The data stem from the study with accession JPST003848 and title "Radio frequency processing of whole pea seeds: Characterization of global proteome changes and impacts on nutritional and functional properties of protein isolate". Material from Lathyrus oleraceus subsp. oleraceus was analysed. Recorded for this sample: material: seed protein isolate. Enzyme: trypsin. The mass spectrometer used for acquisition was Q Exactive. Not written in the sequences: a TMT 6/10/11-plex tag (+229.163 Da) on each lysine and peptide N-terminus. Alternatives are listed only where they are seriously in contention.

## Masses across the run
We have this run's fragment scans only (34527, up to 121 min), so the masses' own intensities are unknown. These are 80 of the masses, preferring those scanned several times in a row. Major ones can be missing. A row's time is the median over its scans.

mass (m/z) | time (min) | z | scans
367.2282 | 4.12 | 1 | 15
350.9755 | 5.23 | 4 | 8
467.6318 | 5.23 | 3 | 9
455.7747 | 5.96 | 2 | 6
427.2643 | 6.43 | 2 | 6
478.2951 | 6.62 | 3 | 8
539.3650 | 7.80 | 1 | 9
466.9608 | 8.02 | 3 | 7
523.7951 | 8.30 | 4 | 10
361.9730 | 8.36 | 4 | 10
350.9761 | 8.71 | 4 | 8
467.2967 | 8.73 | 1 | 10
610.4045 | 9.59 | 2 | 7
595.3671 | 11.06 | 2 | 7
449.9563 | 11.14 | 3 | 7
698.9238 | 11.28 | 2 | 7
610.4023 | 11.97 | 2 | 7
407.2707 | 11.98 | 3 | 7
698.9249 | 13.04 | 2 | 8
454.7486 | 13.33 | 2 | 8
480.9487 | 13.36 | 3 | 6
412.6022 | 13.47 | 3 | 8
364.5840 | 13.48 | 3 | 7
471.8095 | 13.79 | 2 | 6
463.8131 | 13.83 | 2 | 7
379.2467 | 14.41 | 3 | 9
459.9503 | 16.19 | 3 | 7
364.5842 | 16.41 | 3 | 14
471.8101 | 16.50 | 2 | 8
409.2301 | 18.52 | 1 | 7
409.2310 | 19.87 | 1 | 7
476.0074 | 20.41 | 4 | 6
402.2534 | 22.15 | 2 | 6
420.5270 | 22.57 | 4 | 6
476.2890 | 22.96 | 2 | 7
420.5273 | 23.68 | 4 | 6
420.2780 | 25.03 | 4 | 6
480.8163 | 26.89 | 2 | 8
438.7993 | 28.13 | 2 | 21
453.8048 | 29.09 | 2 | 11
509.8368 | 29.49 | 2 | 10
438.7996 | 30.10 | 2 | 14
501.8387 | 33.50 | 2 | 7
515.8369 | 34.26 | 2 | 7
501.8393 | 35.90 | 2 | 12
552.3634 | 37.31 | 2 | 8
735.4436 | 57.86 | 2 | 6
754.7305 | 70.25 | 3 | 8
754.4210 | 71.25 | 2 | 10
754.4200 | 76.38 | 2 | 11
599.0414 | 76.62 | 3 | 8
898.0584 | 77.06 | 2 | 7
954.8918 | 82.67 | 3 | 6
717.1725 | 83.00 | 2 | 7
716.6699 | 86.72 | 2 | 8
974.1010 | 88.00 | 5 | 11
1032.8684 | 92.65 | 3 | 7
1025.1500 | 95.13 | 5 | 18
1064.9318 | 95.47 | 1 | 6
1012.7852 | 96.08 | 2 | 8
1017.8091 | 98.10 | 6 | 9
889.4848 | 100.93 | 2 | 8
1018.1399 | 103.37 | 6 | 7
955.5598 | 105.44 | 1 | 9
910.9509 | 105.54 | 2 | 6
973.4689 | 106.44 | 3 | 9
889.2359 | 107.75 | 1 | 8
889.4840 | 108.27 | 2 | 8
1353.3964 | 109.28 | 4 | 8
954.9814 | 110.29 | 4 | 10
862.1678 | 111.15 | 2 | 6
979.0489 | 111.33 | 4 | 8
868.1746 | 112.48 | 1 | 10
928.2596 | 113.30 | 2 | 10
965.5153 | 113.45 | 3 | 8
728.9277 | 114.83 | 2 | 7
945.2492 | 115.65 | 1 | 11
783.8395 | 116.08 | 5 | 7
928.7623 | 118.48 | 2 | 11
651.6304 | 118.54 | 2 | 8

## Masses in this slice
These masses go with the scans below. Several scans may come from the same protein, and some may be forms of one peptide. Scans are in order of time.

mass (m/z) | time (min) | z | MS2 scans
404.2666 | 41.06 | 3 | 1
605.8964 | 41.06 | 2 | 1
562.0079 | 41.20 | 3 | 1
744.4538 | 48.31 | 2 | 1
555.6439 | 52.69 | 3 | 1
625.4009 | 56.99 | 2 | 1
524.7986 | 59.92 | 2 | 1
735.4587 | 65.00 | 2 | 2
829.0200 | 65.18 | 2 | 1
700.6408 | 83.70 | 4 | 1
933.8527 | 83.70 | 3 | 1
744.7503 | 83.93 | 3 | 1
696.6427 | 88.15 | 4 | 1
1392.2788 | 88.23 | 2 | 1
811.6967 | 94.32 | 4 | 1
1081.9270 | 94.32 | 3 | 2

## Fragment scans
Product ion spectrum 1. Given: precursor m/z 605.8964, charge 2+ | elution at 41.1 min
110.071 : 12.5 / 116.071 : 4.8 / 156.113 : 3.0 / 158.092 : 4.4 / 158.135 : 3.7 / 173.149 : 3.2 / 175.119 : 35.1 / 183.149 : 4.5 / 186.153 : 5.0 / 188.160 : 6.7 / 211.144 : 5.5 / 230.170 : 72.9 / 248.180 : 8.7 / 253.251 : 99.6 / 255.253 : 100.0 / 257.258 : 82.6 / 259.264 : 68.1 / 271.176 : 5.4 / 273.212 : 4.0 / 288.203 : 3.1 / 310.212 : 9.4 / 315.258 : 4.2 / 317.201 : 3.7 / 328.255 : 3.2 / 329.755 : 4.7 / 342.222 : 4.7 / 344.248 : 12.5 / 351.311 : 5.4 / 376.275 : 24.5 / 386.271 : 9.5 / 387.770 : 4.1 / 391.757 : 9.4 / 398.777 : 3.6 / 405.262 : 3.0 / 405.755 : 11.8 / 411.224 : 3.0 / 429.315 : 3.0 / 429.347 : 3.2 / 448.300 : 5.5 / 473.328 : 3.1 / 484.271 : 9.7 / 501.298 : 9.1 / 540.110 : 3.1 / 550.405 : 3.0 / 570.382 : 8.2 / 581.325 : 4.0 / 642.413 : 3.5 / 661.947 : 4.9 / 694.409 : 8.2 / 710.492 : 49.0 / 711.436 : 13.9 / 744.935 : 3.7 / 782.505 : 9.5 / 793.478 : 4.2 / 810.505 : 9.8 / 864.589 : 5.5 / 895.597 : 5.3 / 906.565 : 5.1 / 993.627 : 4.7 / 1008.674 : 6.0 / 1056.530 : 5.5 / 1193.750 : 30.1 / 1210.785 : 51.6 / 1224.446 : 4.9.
Fragment annotation:
y(1) 175.119
y(2) 288.203
y(6) 710.492
b(1) 386.271
b(2) 501.298
b(4) 711.436
b(5) 810.505
b(5)^2 405.755
y(1)-NH3 158.092
y(2)-NH3 271.176
b(2)-NH3 484.271
b(3)-NH3 581.325
b(4)-NH3 694.409
b(5)-NH3 793.478
b(6)-NH3 906.565
a(5) 782.505
p 1210.785
intact tag 230.170
ID: RDPIVILR
Est. probability: 99%
Runners-up: none in contention

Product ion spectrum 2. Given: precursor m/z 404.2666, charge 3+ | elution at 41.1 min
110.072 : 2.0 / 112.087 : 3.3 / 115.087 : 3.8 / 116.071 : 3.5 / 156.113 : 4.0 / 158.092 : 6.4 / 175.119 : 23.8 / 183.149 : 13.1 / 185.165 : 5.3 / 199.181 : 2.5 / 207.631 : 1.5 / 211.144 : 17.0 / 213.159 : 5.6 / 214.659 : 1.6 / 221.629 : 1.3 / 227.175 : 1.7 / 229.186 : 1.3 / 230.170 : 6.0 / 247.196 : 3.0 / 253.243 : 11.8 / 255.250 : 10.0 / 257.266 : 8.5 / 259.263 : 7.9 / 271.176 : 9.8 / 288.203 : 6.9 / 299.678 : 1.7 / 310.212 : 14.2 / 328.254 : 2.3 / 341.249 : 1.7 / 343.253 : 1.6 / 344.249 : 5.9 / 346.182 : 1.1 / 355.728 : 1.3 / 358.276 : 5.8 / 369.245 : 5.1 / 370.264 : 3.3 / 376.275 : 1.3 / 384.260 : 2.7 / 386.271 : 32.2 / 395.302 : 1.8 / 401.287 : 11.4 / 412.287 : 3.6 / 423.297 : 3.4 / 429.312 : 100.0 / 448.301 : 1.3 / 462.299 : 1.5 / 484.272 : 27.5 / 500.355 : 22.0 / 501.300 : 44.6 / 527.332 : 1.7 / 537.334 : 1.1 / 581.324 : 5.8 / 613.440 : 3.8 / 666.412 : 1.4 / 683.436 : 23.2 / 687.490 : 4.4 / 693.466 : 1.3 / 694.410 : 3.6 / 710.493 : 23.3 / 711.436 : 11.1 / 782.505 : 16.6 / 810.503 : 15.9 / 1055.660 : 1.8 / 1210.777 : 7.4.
Same neutral mass as scan 1, in a different charge state and at about the same time. The peaks in common include that scan's b(1), b(2), b(4), b(5), y(1), y(2) and y(6).
Fragment annotation:
y(1) 175.119
y(2) 288.203
y(3) 401.287
y(4) 500.355
y(5) 613.440
y(6) 710.493
b(1) 386.271
b(2) 501.300
b(3)^2 299.678
b(4) 711.436
b(5) 810.503
b(6)^2 462.299
y(1)-NH3 158.092
y(2)-NH3 271.176
y(3)-NH3 384.260
y(6)-NH3 693.466
b(2)-NH3 484.272
b(3)-NH3 581.324
b(4)-NH3 694.410
a(1) 358.276
a(4) 683.436
a(5) 782.505
p 1210.777
internal PI-CO 183.149
internal IV-CO 185.165
internal IL-CO 199.181
internal PI 211.144
internal IV 213.159
internal IL 227.175
internal PIV 310.212
internal PIVI 423.297
imm R-NH3 112.087
intact tag 230.170
ID: RDPIVILR
Est. probability: 99%
Runners-up: none in contention

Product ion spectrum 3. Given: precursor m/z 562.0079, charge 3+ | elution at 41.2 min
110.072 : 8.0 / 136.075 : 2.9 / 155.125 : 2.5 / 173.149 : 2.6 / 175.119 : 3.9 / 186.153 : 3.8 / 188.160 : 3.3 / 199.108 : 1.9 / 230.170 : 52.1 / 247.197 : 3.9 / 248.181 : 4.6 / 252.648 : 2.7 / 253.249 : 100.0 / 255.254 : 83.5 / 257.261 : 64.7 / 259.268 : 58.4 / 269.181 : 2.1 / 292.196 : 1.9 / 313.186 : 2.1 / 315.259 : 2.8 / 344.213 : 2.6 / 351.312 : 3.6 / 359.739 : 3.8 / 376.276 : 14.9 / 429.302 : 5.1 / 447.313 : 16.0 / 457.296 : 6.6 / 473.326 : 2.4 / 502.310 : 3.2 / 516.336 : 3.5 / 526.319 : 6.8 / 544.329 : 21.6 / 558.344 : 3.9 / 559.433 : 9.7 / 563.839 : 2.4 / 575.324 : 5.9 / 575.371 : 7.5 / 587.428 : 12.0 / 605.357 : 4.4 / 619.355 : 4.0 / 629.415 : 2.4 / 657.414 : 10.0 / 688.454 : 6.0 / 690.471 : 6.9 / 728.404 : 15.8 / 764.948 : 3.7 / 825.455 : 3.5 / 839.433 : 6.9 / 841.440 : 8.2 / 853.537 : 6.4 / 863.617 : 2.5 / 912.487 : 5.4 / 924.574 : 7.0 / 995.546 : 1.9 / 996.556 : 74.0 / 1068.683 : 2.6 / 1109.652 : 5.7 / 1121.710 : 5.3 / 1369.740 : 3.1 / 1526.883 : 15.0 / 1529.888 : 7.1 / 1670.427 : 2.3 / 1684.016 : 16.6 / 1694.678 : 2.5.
Fragment annotation:
y(1) 376.276
y(2) 447.313
y(3) 575.371
y(4) 688.454
b(1) 587.428
b(2)^2 359.739
b(4) 996.556
b(5) 1109.652
b(6)^2 619.355
y(2)-H2O 429.302
y(3)-NH3 558.344
a(1) 559.433
a(2) 690.471
a(3) 853.537
p 1684.016
internal IQA 313.186
imm Y 136.075
intact tag 230.170
ID: KMYDIQAK
Est. probability: 99%
Runners-up: none in contention

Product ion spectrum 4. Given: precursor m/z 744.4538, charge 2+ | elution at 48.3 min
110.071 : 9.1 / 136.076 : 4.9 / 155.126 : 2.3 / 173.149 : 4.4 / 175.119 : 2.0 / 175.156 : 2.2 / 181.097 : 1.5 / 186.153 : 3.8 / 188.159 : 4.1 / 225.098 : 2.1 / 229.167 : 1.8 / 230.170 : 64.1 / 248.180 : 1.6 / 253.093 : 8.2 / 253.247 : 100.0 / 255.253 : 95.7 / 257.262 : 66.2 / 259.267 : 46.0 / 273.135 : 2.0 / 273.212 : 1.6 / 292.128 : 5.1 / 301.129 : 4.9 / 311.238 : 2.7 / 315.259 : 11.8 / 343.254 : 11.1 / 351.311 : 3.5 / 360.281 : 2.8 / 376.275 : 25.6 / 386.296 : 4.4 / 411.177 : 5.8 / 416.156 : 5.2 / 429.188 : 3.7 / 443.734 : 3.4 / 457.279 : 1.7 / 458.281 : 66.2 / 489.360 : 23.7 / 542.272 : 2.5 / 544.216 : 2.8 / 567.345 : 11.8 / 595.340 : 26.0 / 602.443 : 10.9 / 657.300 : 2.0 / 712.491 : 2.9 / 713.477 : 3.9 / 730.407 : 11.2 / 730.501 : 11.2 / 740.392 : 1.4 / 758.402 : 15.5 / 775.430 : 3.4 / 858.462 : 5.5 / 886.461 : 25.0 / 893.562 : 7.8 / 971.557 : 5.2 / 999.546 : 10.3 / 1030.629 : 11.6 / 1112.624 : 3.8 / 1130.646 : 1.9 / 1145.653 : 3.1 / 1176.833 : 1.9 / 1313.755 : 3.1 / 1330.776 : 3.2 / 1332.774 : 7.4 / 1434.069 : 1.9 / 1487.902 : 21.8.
Fragment annotation:
y(1) 376.275
y(2) 489.360
y(3) 602.443
y(4) 730.501
y(5) 893.562
y(6) 1030.629
y(7) 1145.653
b(1) 343.254
b(2) 458.281
b(3) 595.340
b(4) 758.402
b(5) 886.461
b(5)^2 443.734
b(6) 999.546
b(7) 1112.624
y(4)-H2O 712.491
y(4)-NH3 713.477
b(4)-H2O 740.392
a(1) 315.259
a(3) 567.345
a(4) 730.407
a(5) 858.462
a(6) 971.557
p 1487.902
internal DHY 416.156
internal HYQ 429.188
internal HYQI 542.272
internal DHYQ 544.216
imm H 110.071
imm Y 136.076
intact tag 230.170
ID: LDHYQILK
Est. probability: 99%
Runners-up: none in contention

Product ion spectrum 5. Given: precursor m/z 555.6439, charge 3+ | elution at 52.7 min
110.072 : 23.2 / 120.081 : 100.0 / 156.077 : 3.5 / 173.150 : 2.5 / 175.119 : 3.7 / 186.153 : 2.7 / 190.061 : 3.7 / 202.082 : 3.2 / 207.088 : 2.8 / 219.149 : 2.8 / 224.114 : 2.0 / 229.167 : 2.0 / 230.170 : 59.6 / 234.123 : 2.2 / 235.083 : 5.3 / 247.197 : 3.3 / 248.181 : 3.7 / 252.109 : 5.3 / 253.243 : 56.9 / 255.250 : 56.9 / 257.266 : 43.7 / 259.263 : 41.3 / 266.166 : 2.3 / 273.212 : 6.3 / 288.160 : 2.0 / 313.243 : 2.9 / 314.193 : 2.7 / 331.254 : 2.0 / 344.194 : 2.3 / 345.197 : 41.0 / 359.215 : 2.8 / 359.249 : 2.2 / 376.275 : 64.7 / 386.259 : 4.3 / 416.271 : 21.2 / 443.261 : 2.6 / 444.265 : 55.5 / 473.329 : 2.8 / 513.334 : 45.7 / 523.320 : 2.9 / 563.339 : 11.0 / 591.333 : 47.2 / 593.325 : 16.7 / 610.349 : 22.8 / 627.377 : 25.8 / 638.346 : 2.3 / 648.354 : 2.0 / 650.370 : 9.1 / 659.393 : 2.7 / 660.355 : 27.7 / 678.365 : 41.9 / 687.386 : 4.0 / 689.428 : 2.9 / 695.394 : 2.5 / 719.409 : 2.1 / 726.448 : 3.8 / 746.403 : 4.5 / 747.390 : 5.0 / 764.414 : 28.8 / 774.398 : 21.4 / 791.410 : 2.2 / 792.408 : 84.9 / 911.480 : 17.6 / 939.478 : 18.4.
Fragment annotation:
y(1) 376.275
y(2) 513.334
y(3) 627.377
y(3)^2 314.193
y(4) 726.448
b(1) 345.197
b(2) 444.265
b(3) 591.333
b(4) 678.365
b(5) 792.408
b(6) 939.478
y(1)-NH3 359.249
y(3)-NH3 610.349
b(4)-H2O 660.355
b(5)-H2O 774.398
a(2) 416.271
a(3) 563.339
a(4) 650.370
a(5) 764.414
a(6) 911.480
internal SN 202.082
internal NH-CO 224.114
internal NH 252.109
imm H 110.072
imm F 120.081
intact tag 230.170
ID: DVFSNFVNHK
Est. probability: 99%
Runners-up: none in contention

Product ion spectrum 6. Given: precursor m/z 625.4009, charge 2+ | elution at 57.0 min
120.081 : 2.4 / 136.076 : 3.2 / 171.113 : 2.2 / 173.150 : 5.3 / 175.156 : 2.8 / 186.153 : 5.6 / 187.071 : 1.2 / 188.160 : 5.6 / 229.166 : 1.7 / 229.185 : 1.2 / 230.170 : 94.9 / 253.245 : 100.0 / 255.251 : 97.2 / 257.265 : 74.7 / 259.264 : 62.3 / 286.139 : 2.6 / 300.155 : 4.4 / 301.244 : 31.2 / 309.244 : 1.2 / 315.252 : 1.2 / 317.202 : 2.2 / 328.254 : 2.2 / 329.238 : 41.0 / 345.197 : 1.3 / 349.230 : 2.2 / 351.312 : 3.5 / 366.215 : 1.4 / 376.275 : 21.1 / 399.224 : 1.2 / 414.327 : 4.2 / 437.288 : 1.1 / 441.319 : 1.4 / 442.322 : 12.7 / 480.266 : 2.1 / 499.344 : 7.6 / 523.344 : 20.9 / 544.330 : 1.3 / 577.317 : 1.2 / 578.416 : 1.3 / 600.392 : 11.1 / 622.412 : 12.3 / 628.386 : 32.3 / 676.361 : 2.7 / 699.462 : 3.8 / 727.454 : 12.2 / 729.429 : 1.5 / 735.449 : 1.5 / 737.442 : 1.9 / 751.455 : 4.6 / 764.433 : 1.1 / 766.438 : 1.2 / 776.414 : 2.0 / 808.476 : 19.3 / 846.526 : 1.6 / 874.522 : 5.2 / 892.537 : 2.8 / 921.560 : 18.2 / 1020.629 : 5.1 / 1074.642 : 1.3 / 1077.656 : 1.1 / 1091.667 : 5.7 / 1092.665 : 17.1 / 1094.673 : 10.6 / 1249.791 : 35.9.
Fragment annotation:
y(1) 376.275
y(2) 523.344
y(3) 622.412
y(4) 751.455
y(5) 808.476
y(6) 921.560
b(1) 329.238
b(2) 442.322
b(3) 499.344
b(4) 628.386
b(5) 727.454
b(6) 874.522
a(1) 301.244
a(2) 414.327
a(4) 600.392
a(5) 699.462
a(6) 846.526
p 1249.791
internal GEV 286.139
internal IGE 300.155
internal IGEV 399.224
imm F 120.081
intact tag 230.170
ID: VIGEVFK
Est. probability: 99%
Runners-up: none in contention

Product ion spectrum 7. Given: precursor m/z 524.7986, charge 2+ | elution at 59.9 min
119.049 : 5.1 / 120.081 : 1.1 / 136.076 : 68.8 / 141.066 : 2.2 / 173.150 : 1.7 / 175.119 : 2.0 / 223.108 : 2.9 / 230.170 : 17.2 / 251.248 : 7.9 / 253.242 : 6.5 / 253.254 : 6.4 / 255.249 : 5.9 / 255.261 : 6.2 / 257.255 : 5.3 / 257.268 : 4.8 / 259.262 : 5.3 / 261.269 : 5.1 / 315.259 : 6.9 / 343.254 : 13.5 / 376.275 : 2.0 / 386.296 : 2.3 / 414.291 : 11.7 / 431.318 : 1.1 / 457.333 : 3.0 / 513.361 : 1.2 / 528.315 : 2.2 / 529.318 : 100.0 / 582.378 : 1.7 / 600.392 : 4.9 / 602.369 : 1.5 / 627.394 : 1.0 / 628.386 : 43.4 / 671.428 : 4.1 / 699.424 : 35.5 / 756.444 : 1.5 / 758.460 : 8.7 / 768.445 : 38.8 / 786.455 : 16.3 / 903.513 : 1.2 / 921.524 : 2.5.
Fragment annotation: no assignments
ID: no confident match

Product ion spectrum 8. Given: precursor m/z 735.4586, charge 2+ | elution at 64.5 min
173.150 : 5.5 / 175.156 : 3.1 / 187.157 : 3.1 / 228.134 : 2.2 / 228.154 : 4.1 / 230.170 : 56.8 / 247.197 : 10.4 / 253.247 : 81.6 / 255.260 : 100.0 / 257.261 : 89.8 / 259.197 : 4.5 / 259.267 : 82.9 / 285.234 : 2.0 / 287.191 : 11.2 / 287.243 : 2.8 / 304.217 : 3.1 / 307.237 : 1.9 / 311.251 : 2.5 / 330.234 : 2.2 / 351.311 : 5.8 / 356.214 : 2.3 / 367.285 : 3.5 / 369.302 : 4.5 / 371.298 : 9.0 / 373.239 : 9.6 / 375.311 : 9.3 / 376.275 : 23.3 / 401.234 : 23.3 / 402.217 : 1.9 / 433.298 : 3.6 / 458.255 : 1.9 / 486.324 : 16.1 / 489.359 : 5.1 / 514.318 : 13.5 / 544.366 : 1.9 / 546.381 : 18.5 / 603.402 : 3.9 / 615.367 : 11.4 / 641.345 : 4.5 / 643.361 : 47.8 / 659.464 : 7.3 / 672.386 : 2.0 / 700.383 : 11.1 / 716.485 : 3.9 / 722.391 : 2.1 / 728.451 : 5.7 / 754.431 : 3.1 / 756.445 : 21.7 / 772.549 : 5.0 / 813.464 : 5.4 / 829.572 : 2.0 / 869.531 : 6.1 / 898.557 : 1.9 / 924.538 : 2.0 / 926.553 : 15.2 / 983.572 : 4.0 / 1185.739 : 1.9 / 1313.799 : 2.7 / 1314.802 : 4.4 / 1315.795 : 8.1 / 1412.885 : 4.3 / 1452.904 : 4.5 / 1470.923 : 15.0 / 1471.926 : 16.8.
Fragment annotation:
y(1) 376.275
y(3) 544.366
b(4) 700.383
b(5) 813.464
b(6) 926.553
a(4) 672.386
a(6) 898.557
intact tag 230.170
ID: NINEILAPK
Est. probability: 90%
Runners-up: none in contention

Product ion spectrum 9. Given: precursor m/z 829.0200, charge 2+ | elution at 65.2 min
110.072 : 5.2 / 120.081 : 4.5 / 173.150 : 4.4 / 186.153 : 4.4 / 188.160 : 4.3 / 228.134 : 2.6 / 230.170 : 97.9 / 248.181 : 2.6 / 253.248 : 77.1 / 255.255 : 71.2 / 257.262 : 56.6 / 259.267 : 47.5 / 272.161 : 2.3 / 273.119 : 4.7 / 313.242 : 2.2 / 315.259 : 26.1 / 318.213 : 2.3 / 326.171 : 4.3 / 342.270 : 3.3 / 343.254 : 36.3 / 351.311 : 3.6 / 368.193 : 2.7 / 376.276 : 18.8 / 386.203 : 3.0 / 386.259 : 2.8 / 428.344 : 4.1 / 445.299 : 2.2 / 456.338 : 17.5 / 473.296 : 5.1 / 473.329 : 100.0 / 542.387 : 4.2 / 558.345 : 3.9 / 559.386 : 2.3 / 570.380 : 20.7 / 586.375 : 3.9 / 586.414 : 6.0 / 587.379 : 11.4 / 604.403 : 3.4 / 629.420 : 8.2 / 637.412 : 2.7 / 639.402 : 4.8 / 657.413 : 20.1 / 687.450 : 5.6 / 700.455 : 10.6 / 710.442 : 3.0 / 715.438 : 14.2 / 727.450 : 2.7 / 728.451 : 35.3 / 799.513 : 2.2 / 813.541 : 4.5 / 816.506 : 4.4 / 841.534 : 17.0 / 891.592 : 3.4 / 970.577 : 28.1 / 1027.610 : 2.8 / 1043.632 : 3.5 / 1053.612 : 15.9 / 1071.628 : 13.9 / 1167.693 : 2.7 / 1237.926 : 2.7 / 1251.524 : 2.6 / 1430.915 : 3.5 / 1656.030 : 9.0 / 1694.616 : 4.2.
Fragment annotation:
y(1) 376.276
y(2) 473.329
y(3) 586.414
y(5) 816.506
b(1) 343.254
b(2) 456.338
b(3) 570.380
b(4) 657.413
b(5) 728.451
b(6) 841.534
b(7) 970.577
b(8) 1071.628
b(4)-H2O 639.402
b(5)-H2O 710.442
b(8)-H2O 1053.612
a(1) 315.259
a(2) 428.344
a(3) 542.387
a(4) 629.420
a(5) 700.455
a(6) 813.541
a(8) 1043.632
internal LN 228.134
internal SAI 272.161
internal NSA 273.119
internal LNSA 386.203
intact tag 230.170
ID: ILNSAIETIPK
Est. probability: 99%
Runners-up: none in contention

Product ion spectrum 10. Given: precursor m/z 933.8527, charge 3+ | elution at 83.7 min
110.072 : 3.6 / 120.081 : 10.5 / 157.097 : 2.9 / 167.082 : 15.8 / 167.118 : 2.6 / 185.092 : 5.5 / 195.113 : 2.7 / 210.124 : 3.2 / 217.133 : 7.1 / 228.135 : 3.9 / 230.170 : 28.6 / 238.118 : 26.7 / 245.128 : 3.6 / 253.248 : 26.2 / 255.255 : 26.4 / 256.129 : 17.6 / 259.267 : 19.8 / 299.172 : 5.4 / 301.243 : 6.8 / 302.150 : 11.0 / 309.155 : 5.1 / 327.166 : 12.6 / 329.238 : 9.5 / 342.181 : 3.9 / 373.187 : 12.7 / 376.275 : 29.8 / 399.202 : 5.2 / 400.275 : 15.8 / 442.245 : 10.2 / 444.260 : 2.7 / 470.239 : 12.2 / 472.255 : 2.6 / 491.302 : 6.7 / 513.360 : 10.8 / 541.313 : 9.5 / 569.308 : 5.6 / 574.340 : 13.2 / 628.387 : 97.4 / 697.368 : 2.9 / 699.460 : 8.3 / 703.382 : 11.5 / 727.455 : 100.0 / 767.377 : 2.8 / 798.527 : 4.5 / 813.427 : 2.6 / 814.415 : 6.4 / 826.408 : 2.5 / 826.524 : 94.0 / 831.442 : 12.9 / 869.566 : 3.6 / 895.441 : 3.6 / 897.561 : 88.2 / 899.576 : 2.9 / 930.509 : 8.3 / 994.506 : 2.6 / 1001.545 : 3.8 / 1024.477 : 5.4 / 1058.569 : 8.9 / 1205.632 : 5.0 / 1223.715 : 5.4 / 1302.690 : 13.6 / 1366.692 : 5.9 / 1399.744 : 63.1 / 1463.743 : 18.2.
Fragment annotation:
y(1) 376.275
y(2) 491.302
y(4) 767.377
y(5) 895.441
y(6) 994.506
y(10) 1366.692
y(11) 1463.743
b(1) 329.238
b(2) 400.275
b(3) 513.360
b(4) 628.387
b(5) 727.455
b(6) 826.524
b(7) 897.561
b(11) 1223.715
y(3)-CH4SO 574.340
y(4)-CH4SO 703.382
y(5)-CH4SO 831.442
y(6)-CH4SO 930.509
y(7)-CH4SO 1001.545
y(8)-CH4SO 1058.569
y(9)-CH4SO 1205.632
y(10)-CH4SO 1302.690
y(11)-CH4SO 1399.744
a(1) 301.243
a(5) 699.460
a(6) 798.527
a(7) 869.566
internal PS-CO 157.097
internal PS-H2O 167.082
internal PP-CO 167.118
internal PS 185.092
internal PP 195.113
internal PF-CO 217.133
internal VQ 228.135
internal APS-H2O 238.118
internal PF 245.128
internal APS 256.129
internal AVQ 299.172
internal PFG 302.150
internal APSA 327.166
internal PPF 342.181
internal PFGA 373.187
internal PPFG 399.202
internal PPFGA 470.239
internal PFGAV 472.255
internal PPFGAV 569.308
imm F 120.081
intact tag 230.170
ID: VALDVVAPSAALPPFGAVQEM[Oxidation]DK
Est. probability: 99%
Runners-up: none in contention

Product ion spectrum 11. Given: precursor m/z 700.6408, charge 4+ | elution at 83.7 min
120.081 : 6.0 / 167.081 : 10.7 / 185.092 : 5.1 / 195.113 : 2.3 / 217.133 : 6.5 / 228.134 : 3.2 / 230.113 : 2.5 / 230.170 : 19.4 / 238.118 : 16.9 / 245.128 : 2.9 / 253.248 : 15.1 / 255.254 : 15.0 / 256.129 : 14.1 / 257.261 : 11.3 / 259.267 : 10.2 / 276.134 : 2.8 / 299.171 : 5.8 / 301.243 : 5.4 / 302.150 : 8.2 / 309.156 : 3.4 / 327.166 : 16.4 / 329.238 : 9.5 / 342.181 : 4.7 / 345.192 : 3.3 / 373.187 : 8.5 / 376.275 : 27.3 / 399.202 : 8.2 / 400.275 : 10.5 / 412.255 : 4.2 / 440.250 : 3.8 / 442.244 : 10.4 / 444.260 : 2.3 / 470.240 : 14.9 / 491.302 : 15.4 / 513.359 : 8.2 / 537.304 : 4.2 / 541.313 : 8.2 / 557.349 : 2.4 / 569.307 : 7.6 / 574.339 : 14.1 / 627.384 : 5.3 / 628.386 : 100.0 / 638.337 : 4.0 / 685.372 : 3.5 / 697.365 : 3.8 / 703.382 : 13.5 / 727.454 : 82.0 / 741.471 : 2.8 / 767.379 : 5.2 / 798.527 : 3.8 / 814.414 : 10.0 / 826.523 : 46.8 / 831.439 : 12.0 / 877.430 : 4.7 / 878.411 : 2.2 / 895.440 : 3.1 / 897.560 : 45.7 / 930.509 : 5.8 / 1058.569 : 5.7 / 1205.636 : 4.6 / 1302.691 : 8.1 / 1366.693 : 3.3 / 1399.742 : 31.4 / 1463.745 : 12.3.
Same neutral mass as scan 10, at another charge and at about the same time. Shared peaks include that scan's b(6), b(7), y(1), y(2), y(4), y(5), y(10) and y(11).
Fragment annotation:
y(1) 376.275
y(2) 491.302
y(3) 638.337
y(4) 767.379
y(5) 895.440
y(10) 1366.693
y(11) 1463.745
b(1) 329.238
b(2) 400.275
b(3) 513.359
b(4) 628.386
b(5) 727.454
b(6) 826.523
b(7) 897.560
y(3)-CH4SO 574.339
y(4)-CH4SO 703.382
y(5)-CH4SO 831.439
y(5)-H2O 877.430
y(5)-NH3 878.411
y(6)-CH4SO 930.509
y(8)-CH4SO 1058.569
y(9)-CH4SO 1205.636
y(10)-CH4SO 1302.691
y(11)-CH4SO 1399.742
a(1) 301.243
a(6) 798.527
internal PS-H2O 167.081
internal PS 185.092
internal PP 195.113
internal PF-CO 217.133
internal VQ 228.134
internal SAA 230.113
internal APS-H2O 238.118
internal PF 245.128
internal APS 256.129
internal FGA 276.134
internal AVQ 299.171
internal PFG 302.150
internal APSA 327.166
internal PPF 342.181
internal PFGA 373.187
internal PPFG 399.202
internal PSAAL 440.250
internal PPFGA 470.240
internal PSAALP 537.304
internal PPFGAV 569.307
imm F 120.081
intact tag 230.170
ID: VALDVVAPSAALPPFGAVQEM[Oxidation]DK
Est. probability: 99%
Runners-up: none in contention

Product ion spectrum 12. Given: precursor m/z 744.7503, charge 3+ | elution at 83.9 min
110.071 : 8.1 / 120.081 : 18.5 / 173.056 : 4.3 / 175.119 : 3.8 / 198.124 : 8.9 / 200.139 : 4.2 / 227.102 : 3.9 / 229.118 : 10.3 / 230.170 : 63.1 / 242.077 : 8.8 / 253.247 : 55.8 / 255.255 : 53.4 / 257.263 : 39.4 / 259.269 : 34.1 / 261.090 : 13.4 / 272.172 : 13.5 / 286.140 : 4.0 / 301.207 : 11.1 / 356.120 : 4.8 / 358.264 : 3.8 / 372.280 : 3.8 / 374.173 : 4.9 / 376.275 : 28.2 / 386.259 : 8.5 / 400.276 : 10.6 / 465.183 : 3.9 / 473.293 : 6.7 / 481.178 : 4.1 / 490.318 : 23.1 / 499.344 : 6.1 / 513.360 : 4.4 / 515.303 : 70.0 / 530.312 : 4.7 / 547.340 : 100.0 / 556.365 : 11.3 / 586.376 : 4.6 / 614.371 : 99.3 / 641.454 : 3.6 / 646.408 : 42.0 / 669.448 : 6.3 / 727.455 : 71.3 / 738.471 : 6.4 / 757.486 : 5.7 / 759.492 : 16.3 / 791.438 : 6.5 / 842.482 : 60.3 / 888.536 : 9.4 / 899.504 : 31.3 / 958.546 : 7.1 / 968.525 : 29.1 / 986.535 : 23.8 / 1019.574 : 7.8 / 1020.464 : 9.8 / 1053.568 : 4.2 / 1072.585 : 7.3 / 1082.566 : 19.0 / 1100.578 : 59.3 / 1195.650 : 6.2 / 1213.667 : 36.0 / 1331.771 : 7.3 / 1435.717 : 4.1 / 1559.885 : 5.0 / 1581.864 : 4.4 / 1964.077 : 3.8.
Fragment annotation:
y(1) 376.275
y(2) 490.318
y(3) 547.340
y(4) 646.408
y(5) 759.492
y(6) 888.536
y(7) 1019.574
b(1) 301.207
b(2) 400.276
b(3) 515.303
b(4) 614.371
b(5) 727.455
b(6) 842.482
b(7) 899.504
b(8) 986.535
b(9) 1100.578
b(10) 1213.667
y(1)-H2O 358.264
y(2)-NH3 473.293
y(3)-NH3 530.312
b(8)-H2O 968.525
b(9)-H2O 1082.566
b(10)-H2O 1195.650
a(2) 372.280
a(4) 586.376
a(8) 958.546
a(9) 1072.585
internal DG 173.056
internal LD 229.118
internal ME 261.090
internal LDG 286.140
internal IME 374.173
intact tag 230.170
ID: AVDVLDGSNIMELVGNK
Est. probability: 99%
Runners-up: none in contention

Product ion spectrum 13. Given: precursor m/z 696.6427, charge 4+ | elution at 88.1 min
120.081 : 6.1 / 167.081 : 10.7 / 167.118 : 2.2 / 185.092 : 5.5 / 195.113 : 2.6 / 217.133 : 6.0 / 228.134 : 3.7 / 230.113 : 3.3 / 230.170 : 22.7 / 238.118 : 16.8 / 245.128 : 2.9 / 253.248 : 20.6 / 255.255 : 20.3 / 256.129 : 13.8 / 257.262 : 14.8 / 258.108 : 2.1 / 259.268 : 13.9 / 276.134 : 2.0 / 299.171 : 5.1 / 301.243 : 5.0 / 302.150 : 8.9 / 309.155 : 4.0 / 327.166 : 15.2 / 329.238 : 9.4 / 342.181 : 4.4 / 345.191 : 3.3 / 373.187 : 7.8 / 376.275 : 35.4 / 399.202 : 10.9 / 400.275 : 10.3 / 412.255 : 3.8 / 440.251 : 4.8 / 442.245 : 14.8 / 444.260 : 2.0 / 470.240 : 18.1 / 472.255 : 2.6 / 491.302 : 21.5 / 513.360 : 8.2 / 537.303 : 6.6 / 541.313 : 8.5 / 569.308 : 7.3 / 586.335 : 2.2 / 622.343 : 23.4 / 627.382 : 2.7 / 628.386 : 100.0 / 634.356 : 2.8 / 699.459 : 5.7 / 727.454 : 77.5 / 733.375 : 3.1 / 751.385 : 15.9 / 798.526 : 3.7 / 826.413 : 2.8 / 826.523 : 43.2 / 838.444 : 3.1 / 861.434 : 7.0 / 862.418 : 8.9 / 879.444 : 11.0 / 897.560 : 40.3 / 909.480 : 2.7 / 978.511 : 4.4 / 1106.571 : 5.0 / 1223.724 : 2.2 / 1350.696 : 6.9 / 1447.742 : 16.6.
Relative to scan 11, this peptide measures about 15.99 Da lighter. Recurring here: scan 11's b(2), b(3), b(4), b(5), b(6), b(7), y(1) and y(2). Moved by the same mass: scan 11's y(3) to 622.343, y(4) to 751.385, y(5) to 879.444, y(10) to 1350.696, y(11) to 1447.742.
Fragment annotation:
y(1) 376.275
y(2) 491.302
y(3) 622.343
y(4) 751.385
y(5) 879.444
y(6) 978.511
y(8) 1106.571
y(10) 1350.696
y(11) 1447.742
b(1) 329.238
b(2) 400.275
b(3) 513.360
b(4) 628.386
b(5) 727.454
b(6) 826.523
b(7) 897.560
b(11) 1223.724
y(4)-H2O 733.375
y(5)-H2O 861.434
y(5)-NH3 862.418
a(1) 301.243
a(5) 699.459
a(6) 798.526
internal PS-H2O 167.081
internal PP-CO 167.118
internal PS 185.092
internal PP 195.113
internal PF-CO 217.133
internal VQ 228.134
internal SAA 230.113
internal APS-H2O 238.118
internal PF 245.128
internal APS 256.129
internal QE 258.108
internal FGA 276.134
internal AVQ 299.171
internal PFG 302.150
internal APSA 327.166
internal PPF 342.181
internal PFGA 373.187
internal PPFG 399.202
internal PSAAL 440.251
internal PPFGA 470.240
internal PFGAV 472.255
internal PSAALP 537.303
internal PPFGAV 569.308
imm F 120.081
intact tag 230.170
ID: VALDVVAPSAALPPFGAVQEMDK
Est. probability: 99%
Runners-up: none in contention

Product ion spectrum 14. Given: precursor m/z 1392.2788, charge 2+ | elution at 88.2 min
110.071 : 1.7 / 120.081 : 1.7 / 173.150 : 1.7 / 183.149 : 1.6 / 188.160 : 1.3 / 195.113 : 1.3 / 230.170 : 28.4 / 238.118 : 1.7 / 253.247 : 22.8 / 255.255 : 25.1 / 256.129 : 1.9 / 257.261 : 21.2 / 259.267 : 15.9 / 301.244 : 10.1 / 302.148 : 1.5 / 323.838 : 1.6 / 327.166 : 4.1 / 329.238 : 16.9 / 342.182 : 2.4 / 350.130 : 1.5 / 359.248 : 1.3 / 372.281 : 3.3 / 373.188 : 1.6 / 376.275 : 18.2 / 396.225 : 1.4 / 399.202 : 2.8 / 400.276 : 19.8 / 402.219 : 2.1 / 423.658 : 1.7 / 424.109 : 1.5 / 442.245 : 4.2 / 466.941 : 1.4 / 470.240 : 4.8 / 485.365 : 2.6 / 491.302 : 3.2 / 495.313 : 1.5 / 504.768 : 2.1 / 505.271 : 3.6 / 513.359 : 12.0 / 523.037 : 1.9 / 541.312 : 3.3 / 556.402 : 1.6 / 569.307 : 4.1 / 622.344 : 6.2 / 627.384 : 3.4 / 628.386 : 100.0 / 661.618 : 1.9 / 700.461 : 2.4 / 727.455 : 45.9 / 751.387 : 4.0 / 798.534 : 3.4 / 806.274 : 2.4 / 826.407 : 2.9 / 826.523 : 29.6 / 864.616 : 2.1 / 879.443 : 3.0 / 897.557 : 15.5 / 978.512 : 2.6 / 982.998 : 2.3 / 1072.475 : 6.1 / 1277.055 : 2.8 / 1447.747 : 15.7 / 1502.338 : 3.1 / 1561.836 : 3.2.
Same neutral mass as scan 13, in a different charge state and at about the same time. Recurring here: scan 13's b(7), y(1), y(2), y(3), y(4), y(5), y(6) and y(11).
Fragment annotation:
y(1) 376.275
y(2) 491.302
y(3) 622.344
y(4) 751.387
y(5) 879.443
y(6) 978.512
y(11) 1447.747
b(1) 329.238
b(2) 400.276
b(3) 513.359
b(4) 628.386
b(5) 727.455
b(6) 826.523
b(7) 897.557
y(1)-NH3 359.248
a(1) 301.244
a(2) 372.281
a(3) 485.365
a(6) 798.534
internal PP 195.113
internal APS-H2O 238.118
internal APS 256.129
internal PFG 302.148
internal APSA 327.166
internal PPF 342.182
internal PFGA 373.188
internal PPFG 399.202
internal PPFGA 470.240
internal PPFGAV 569.307
imm F 120.081
intact tag 230.170
ID: VALDVVAPSAALPPFGAVQEMDK
Est. probability: 99%
Runners-up: none in contention

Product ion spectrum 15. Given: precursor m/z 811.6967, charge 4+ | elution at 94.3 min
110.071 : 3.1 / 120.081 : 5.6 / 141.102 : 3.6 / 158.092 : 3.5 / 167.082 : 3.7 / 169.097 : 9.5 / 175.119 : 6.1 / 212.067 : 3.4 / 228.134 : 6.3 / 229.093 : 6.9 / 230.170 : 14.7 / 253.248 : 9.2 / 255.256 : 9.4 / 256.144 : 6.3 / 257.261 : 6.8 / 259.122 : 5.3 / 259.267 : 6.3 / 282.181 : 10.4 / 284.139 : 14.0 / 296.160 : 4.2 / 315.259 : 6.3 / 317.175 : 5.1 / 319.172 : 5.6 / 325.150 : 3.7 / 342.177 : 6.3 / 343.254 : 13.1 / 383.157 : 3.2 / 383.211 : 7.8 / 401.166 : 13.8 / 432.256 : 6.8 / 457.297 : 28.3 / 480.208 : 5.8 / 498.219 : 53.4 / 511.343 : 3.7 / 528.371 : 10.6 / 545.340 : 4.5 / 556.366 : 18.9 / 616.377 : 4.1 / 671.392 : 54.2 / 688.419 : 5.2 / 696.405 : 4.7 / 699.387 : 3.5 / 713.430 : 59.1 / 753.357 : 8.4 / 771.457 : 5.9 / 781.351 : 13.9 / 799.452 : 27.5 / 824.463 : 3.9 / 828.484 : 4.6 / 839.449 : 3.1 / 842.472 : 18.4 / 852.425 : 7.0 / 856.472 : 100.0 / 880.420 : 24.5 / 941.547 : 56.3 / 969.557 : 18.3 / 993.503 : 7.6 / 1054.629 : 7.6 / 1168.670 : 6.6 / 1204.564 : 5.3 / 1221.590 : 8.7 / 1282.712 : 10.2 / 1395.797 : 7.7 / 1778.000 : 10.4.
Fragment annotation:
y(1) 175.119
y(3) 319.172
y(4) 432.256
y(5) 545.340
y(6) 616.377
y(7) 713.430
y(8) 842.472
y(9) 941.547
y(10) 1054.629
y(11) 1168.670
y(12) 1282.712
y(13) 1395.797
y(16) 1778.000
b(1) 343.254
b(2) 457.297
b(3) 556.366
b(4) 671.392
b(5) 799.452
b(6) 856.472
b(7) 969.557
y(1)-NH3 158.092
y(7)-NH3 696.405
y(8)-H2O 824.463
b(6)-NH3 839.449
a(1) 315.259
a(3) 528.371
a(5) 771.457
internal PA-CO 141.102
internal PA 169.097
internal IN 228.134
internal NN 229.093
internal PW-CO 256.144
internal PAL 282.181
internal PW 284.139
internal PPT 296.160
internal INN 342.177
internal PWV 383.211
internal PTSD 401.166
internal PPTSD 498.219
intact tag 230.170
ID: LNVDQGIPPTSDPWVINNIVEPALLSGR
Est. probability: 99%
Runners-up: none in contention

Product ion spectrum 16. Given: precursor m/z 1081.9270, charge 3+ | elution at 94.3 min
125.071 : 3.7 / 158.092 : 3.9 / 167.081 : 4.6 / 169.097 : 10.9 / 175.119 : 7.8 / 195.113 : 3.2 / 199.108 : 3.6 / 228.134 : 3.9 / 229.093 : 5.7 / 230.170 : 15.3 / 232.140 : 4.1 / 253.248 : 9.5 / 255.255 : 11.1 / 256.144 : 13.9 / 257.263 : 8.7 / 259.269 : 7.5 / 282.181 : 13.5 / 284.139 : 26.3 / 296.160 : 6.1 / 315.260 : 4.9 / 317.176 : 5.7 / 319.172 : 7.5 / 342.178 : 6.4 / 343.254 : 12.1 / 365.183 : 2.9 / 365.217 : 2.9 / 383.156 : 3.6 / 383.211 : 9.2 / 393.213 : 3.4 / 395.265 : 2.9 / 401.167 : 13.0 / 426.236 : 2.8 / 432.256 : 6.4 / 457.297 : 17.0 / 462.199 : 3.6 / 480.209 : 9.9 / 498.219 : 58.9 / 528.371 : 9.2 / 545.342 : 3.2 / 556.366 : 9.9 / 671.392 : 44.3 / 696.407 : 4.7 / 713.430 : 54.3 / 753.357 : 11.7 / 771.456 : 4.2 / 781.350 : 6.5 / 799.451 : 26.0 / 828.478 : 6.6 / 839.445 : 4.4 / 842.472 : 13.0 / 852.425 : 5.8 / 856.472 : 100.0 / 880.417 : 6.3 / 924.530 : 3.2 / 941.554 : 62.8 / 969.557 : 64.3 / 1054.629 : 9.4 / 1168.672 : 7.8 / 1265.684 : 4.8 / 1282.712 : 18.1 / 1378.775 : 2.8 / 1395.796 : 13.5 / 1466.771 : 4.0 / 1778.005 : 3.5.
Same neutral mass as scan 15, in a different charge state and at about the same time. Recurring here: scan 15's y(5), y(7), y(8), y(10), y(11), y(12), y(13) and y(16).
Fragment annotation:
y(1) 175.119
y(2) 232.140
y(3) 319.172
y(4) 432.256
y(5) 545.342
y(7) 713.430
y(8) 842.472
y(10) 1054.629
y(11) 1168.672
y(12) 1282.712
y(13) 1395.796
y(16) 1778.005
b(1) 343.254
b(2) 457.297
b(3) 556.366
b(4) 671.392
b(5) 799.451
b(6) 856.472
b(7) 969.557
b(12) 1466.771
y(1)-NH3 158.092
y(7)-NH3 696.407
y(12)-NH3 1265.684
y(13)-NH3 1378.775
b(6)-NH3 839.445
a(1) 315.260
a(3) 528.371
a(5) 771.456
a(6) 828.478
internal PA 169.097
internal PP 195.113
internal PT 199.108
internal IN 228.134
internal NN 229.093
internal PW-CO 256.144
internal PAL 282.181
internal PW 284.139
internal PPT 296.160
internal INN 342.178
internal GIPP 365.217
internal PALL 395.265
internal PTSD 401.167
internal PPTSD 498.219
intact tag 230.170
ID: LNVDQGIPPTSDPWVINNIVEPALLSGR
Est. probability: 99%
Runners-up: none in contention

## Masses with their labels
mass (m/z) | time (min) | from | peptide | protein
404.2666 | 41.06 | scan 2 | RDPIVILR | EF-hand domain-containing protein (A0A9D4VT33)
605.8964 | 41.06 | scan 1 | RDPIVILR | EF-hand domain-containing protein (A0A9D4VT33)
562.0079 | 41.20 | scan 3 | KMYDIQAK | 50S ribosomal protein L23, chloroplastic (A0A9D4X363)
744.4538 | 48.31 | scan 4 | LDHYQILK | 50S ribosomal protein L23, chloroplastic (A0A9D4X363)
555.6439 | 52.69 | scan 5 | DVFSNFVNHK | EF-hand domain-containing protein (A0A9D4VT33)
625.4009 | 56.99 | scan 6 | VIGEVFK | EF-hand domain-containing protein (A0A9D4VT33)
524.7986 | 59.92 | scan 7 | no label | -
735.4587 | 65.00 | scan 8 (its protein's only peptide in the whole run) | NINEILAPK | phosphopyruvate hydratase (A0A9D4YKS0) (rests on one peptide)
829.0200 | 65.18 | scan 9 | ILNSAIETIPK | EF-hand domain-containing protein (A0A9D4VT33)
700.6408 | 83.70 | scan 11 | VALDVVAPSAALPPFGAVQEM[Oxidation]DK | EF-hand domain-containing protein (A0A9D4VT33)
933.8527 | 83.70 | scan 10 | VALDVVAPSAALPPFGAVQEM[Oxidation]DK | EF-hand domain-containing protein (A0A9D4VT33)
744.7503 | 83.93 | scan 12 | AVDVLDGSNIMELVGNK | EF-hand domain-containing protein (A0A9D4VT33)
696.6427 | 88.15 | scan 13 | VALDVVAPSAALPPFGAVQEMDK | EF-hand domain-containing protein (A0A9D4VT33)
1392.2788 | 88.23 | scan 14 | VALDVVAPSAALPPFGAVQEMDK | EF-hand domain-containing protein (A0A9D4VT33)
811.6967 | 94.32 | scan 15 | LNVDQGIPPTSDPWVINNIVEPALLSGR | EF-hand domain-containing protein (A0A9D4VT33)
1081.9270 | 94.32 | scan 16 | LNVDQGIPPTSDPWVINNIVEPALLSGR | EF-hand domain-containing protein (A0A9D4VT33)

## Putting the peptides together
- Scans 1, 2, 5, 6, 9, 10, 11, 12, 13, 14, 15 and 16: 7 peptides of EF-hand domain-containing protein (KIW84_074077, A0A9D4VT33). These scans cover residues 8-34, 114-121, 165-192, 252-262 and 275-304 of its 369 residues.
- Scans 3 and 4: 2 peptides of 50S ribosomal protein L23, chloroplastic (KIW84_057810, A0A9D4X363). These scans cover residues 90-97 and 134-141 of its 175 residues.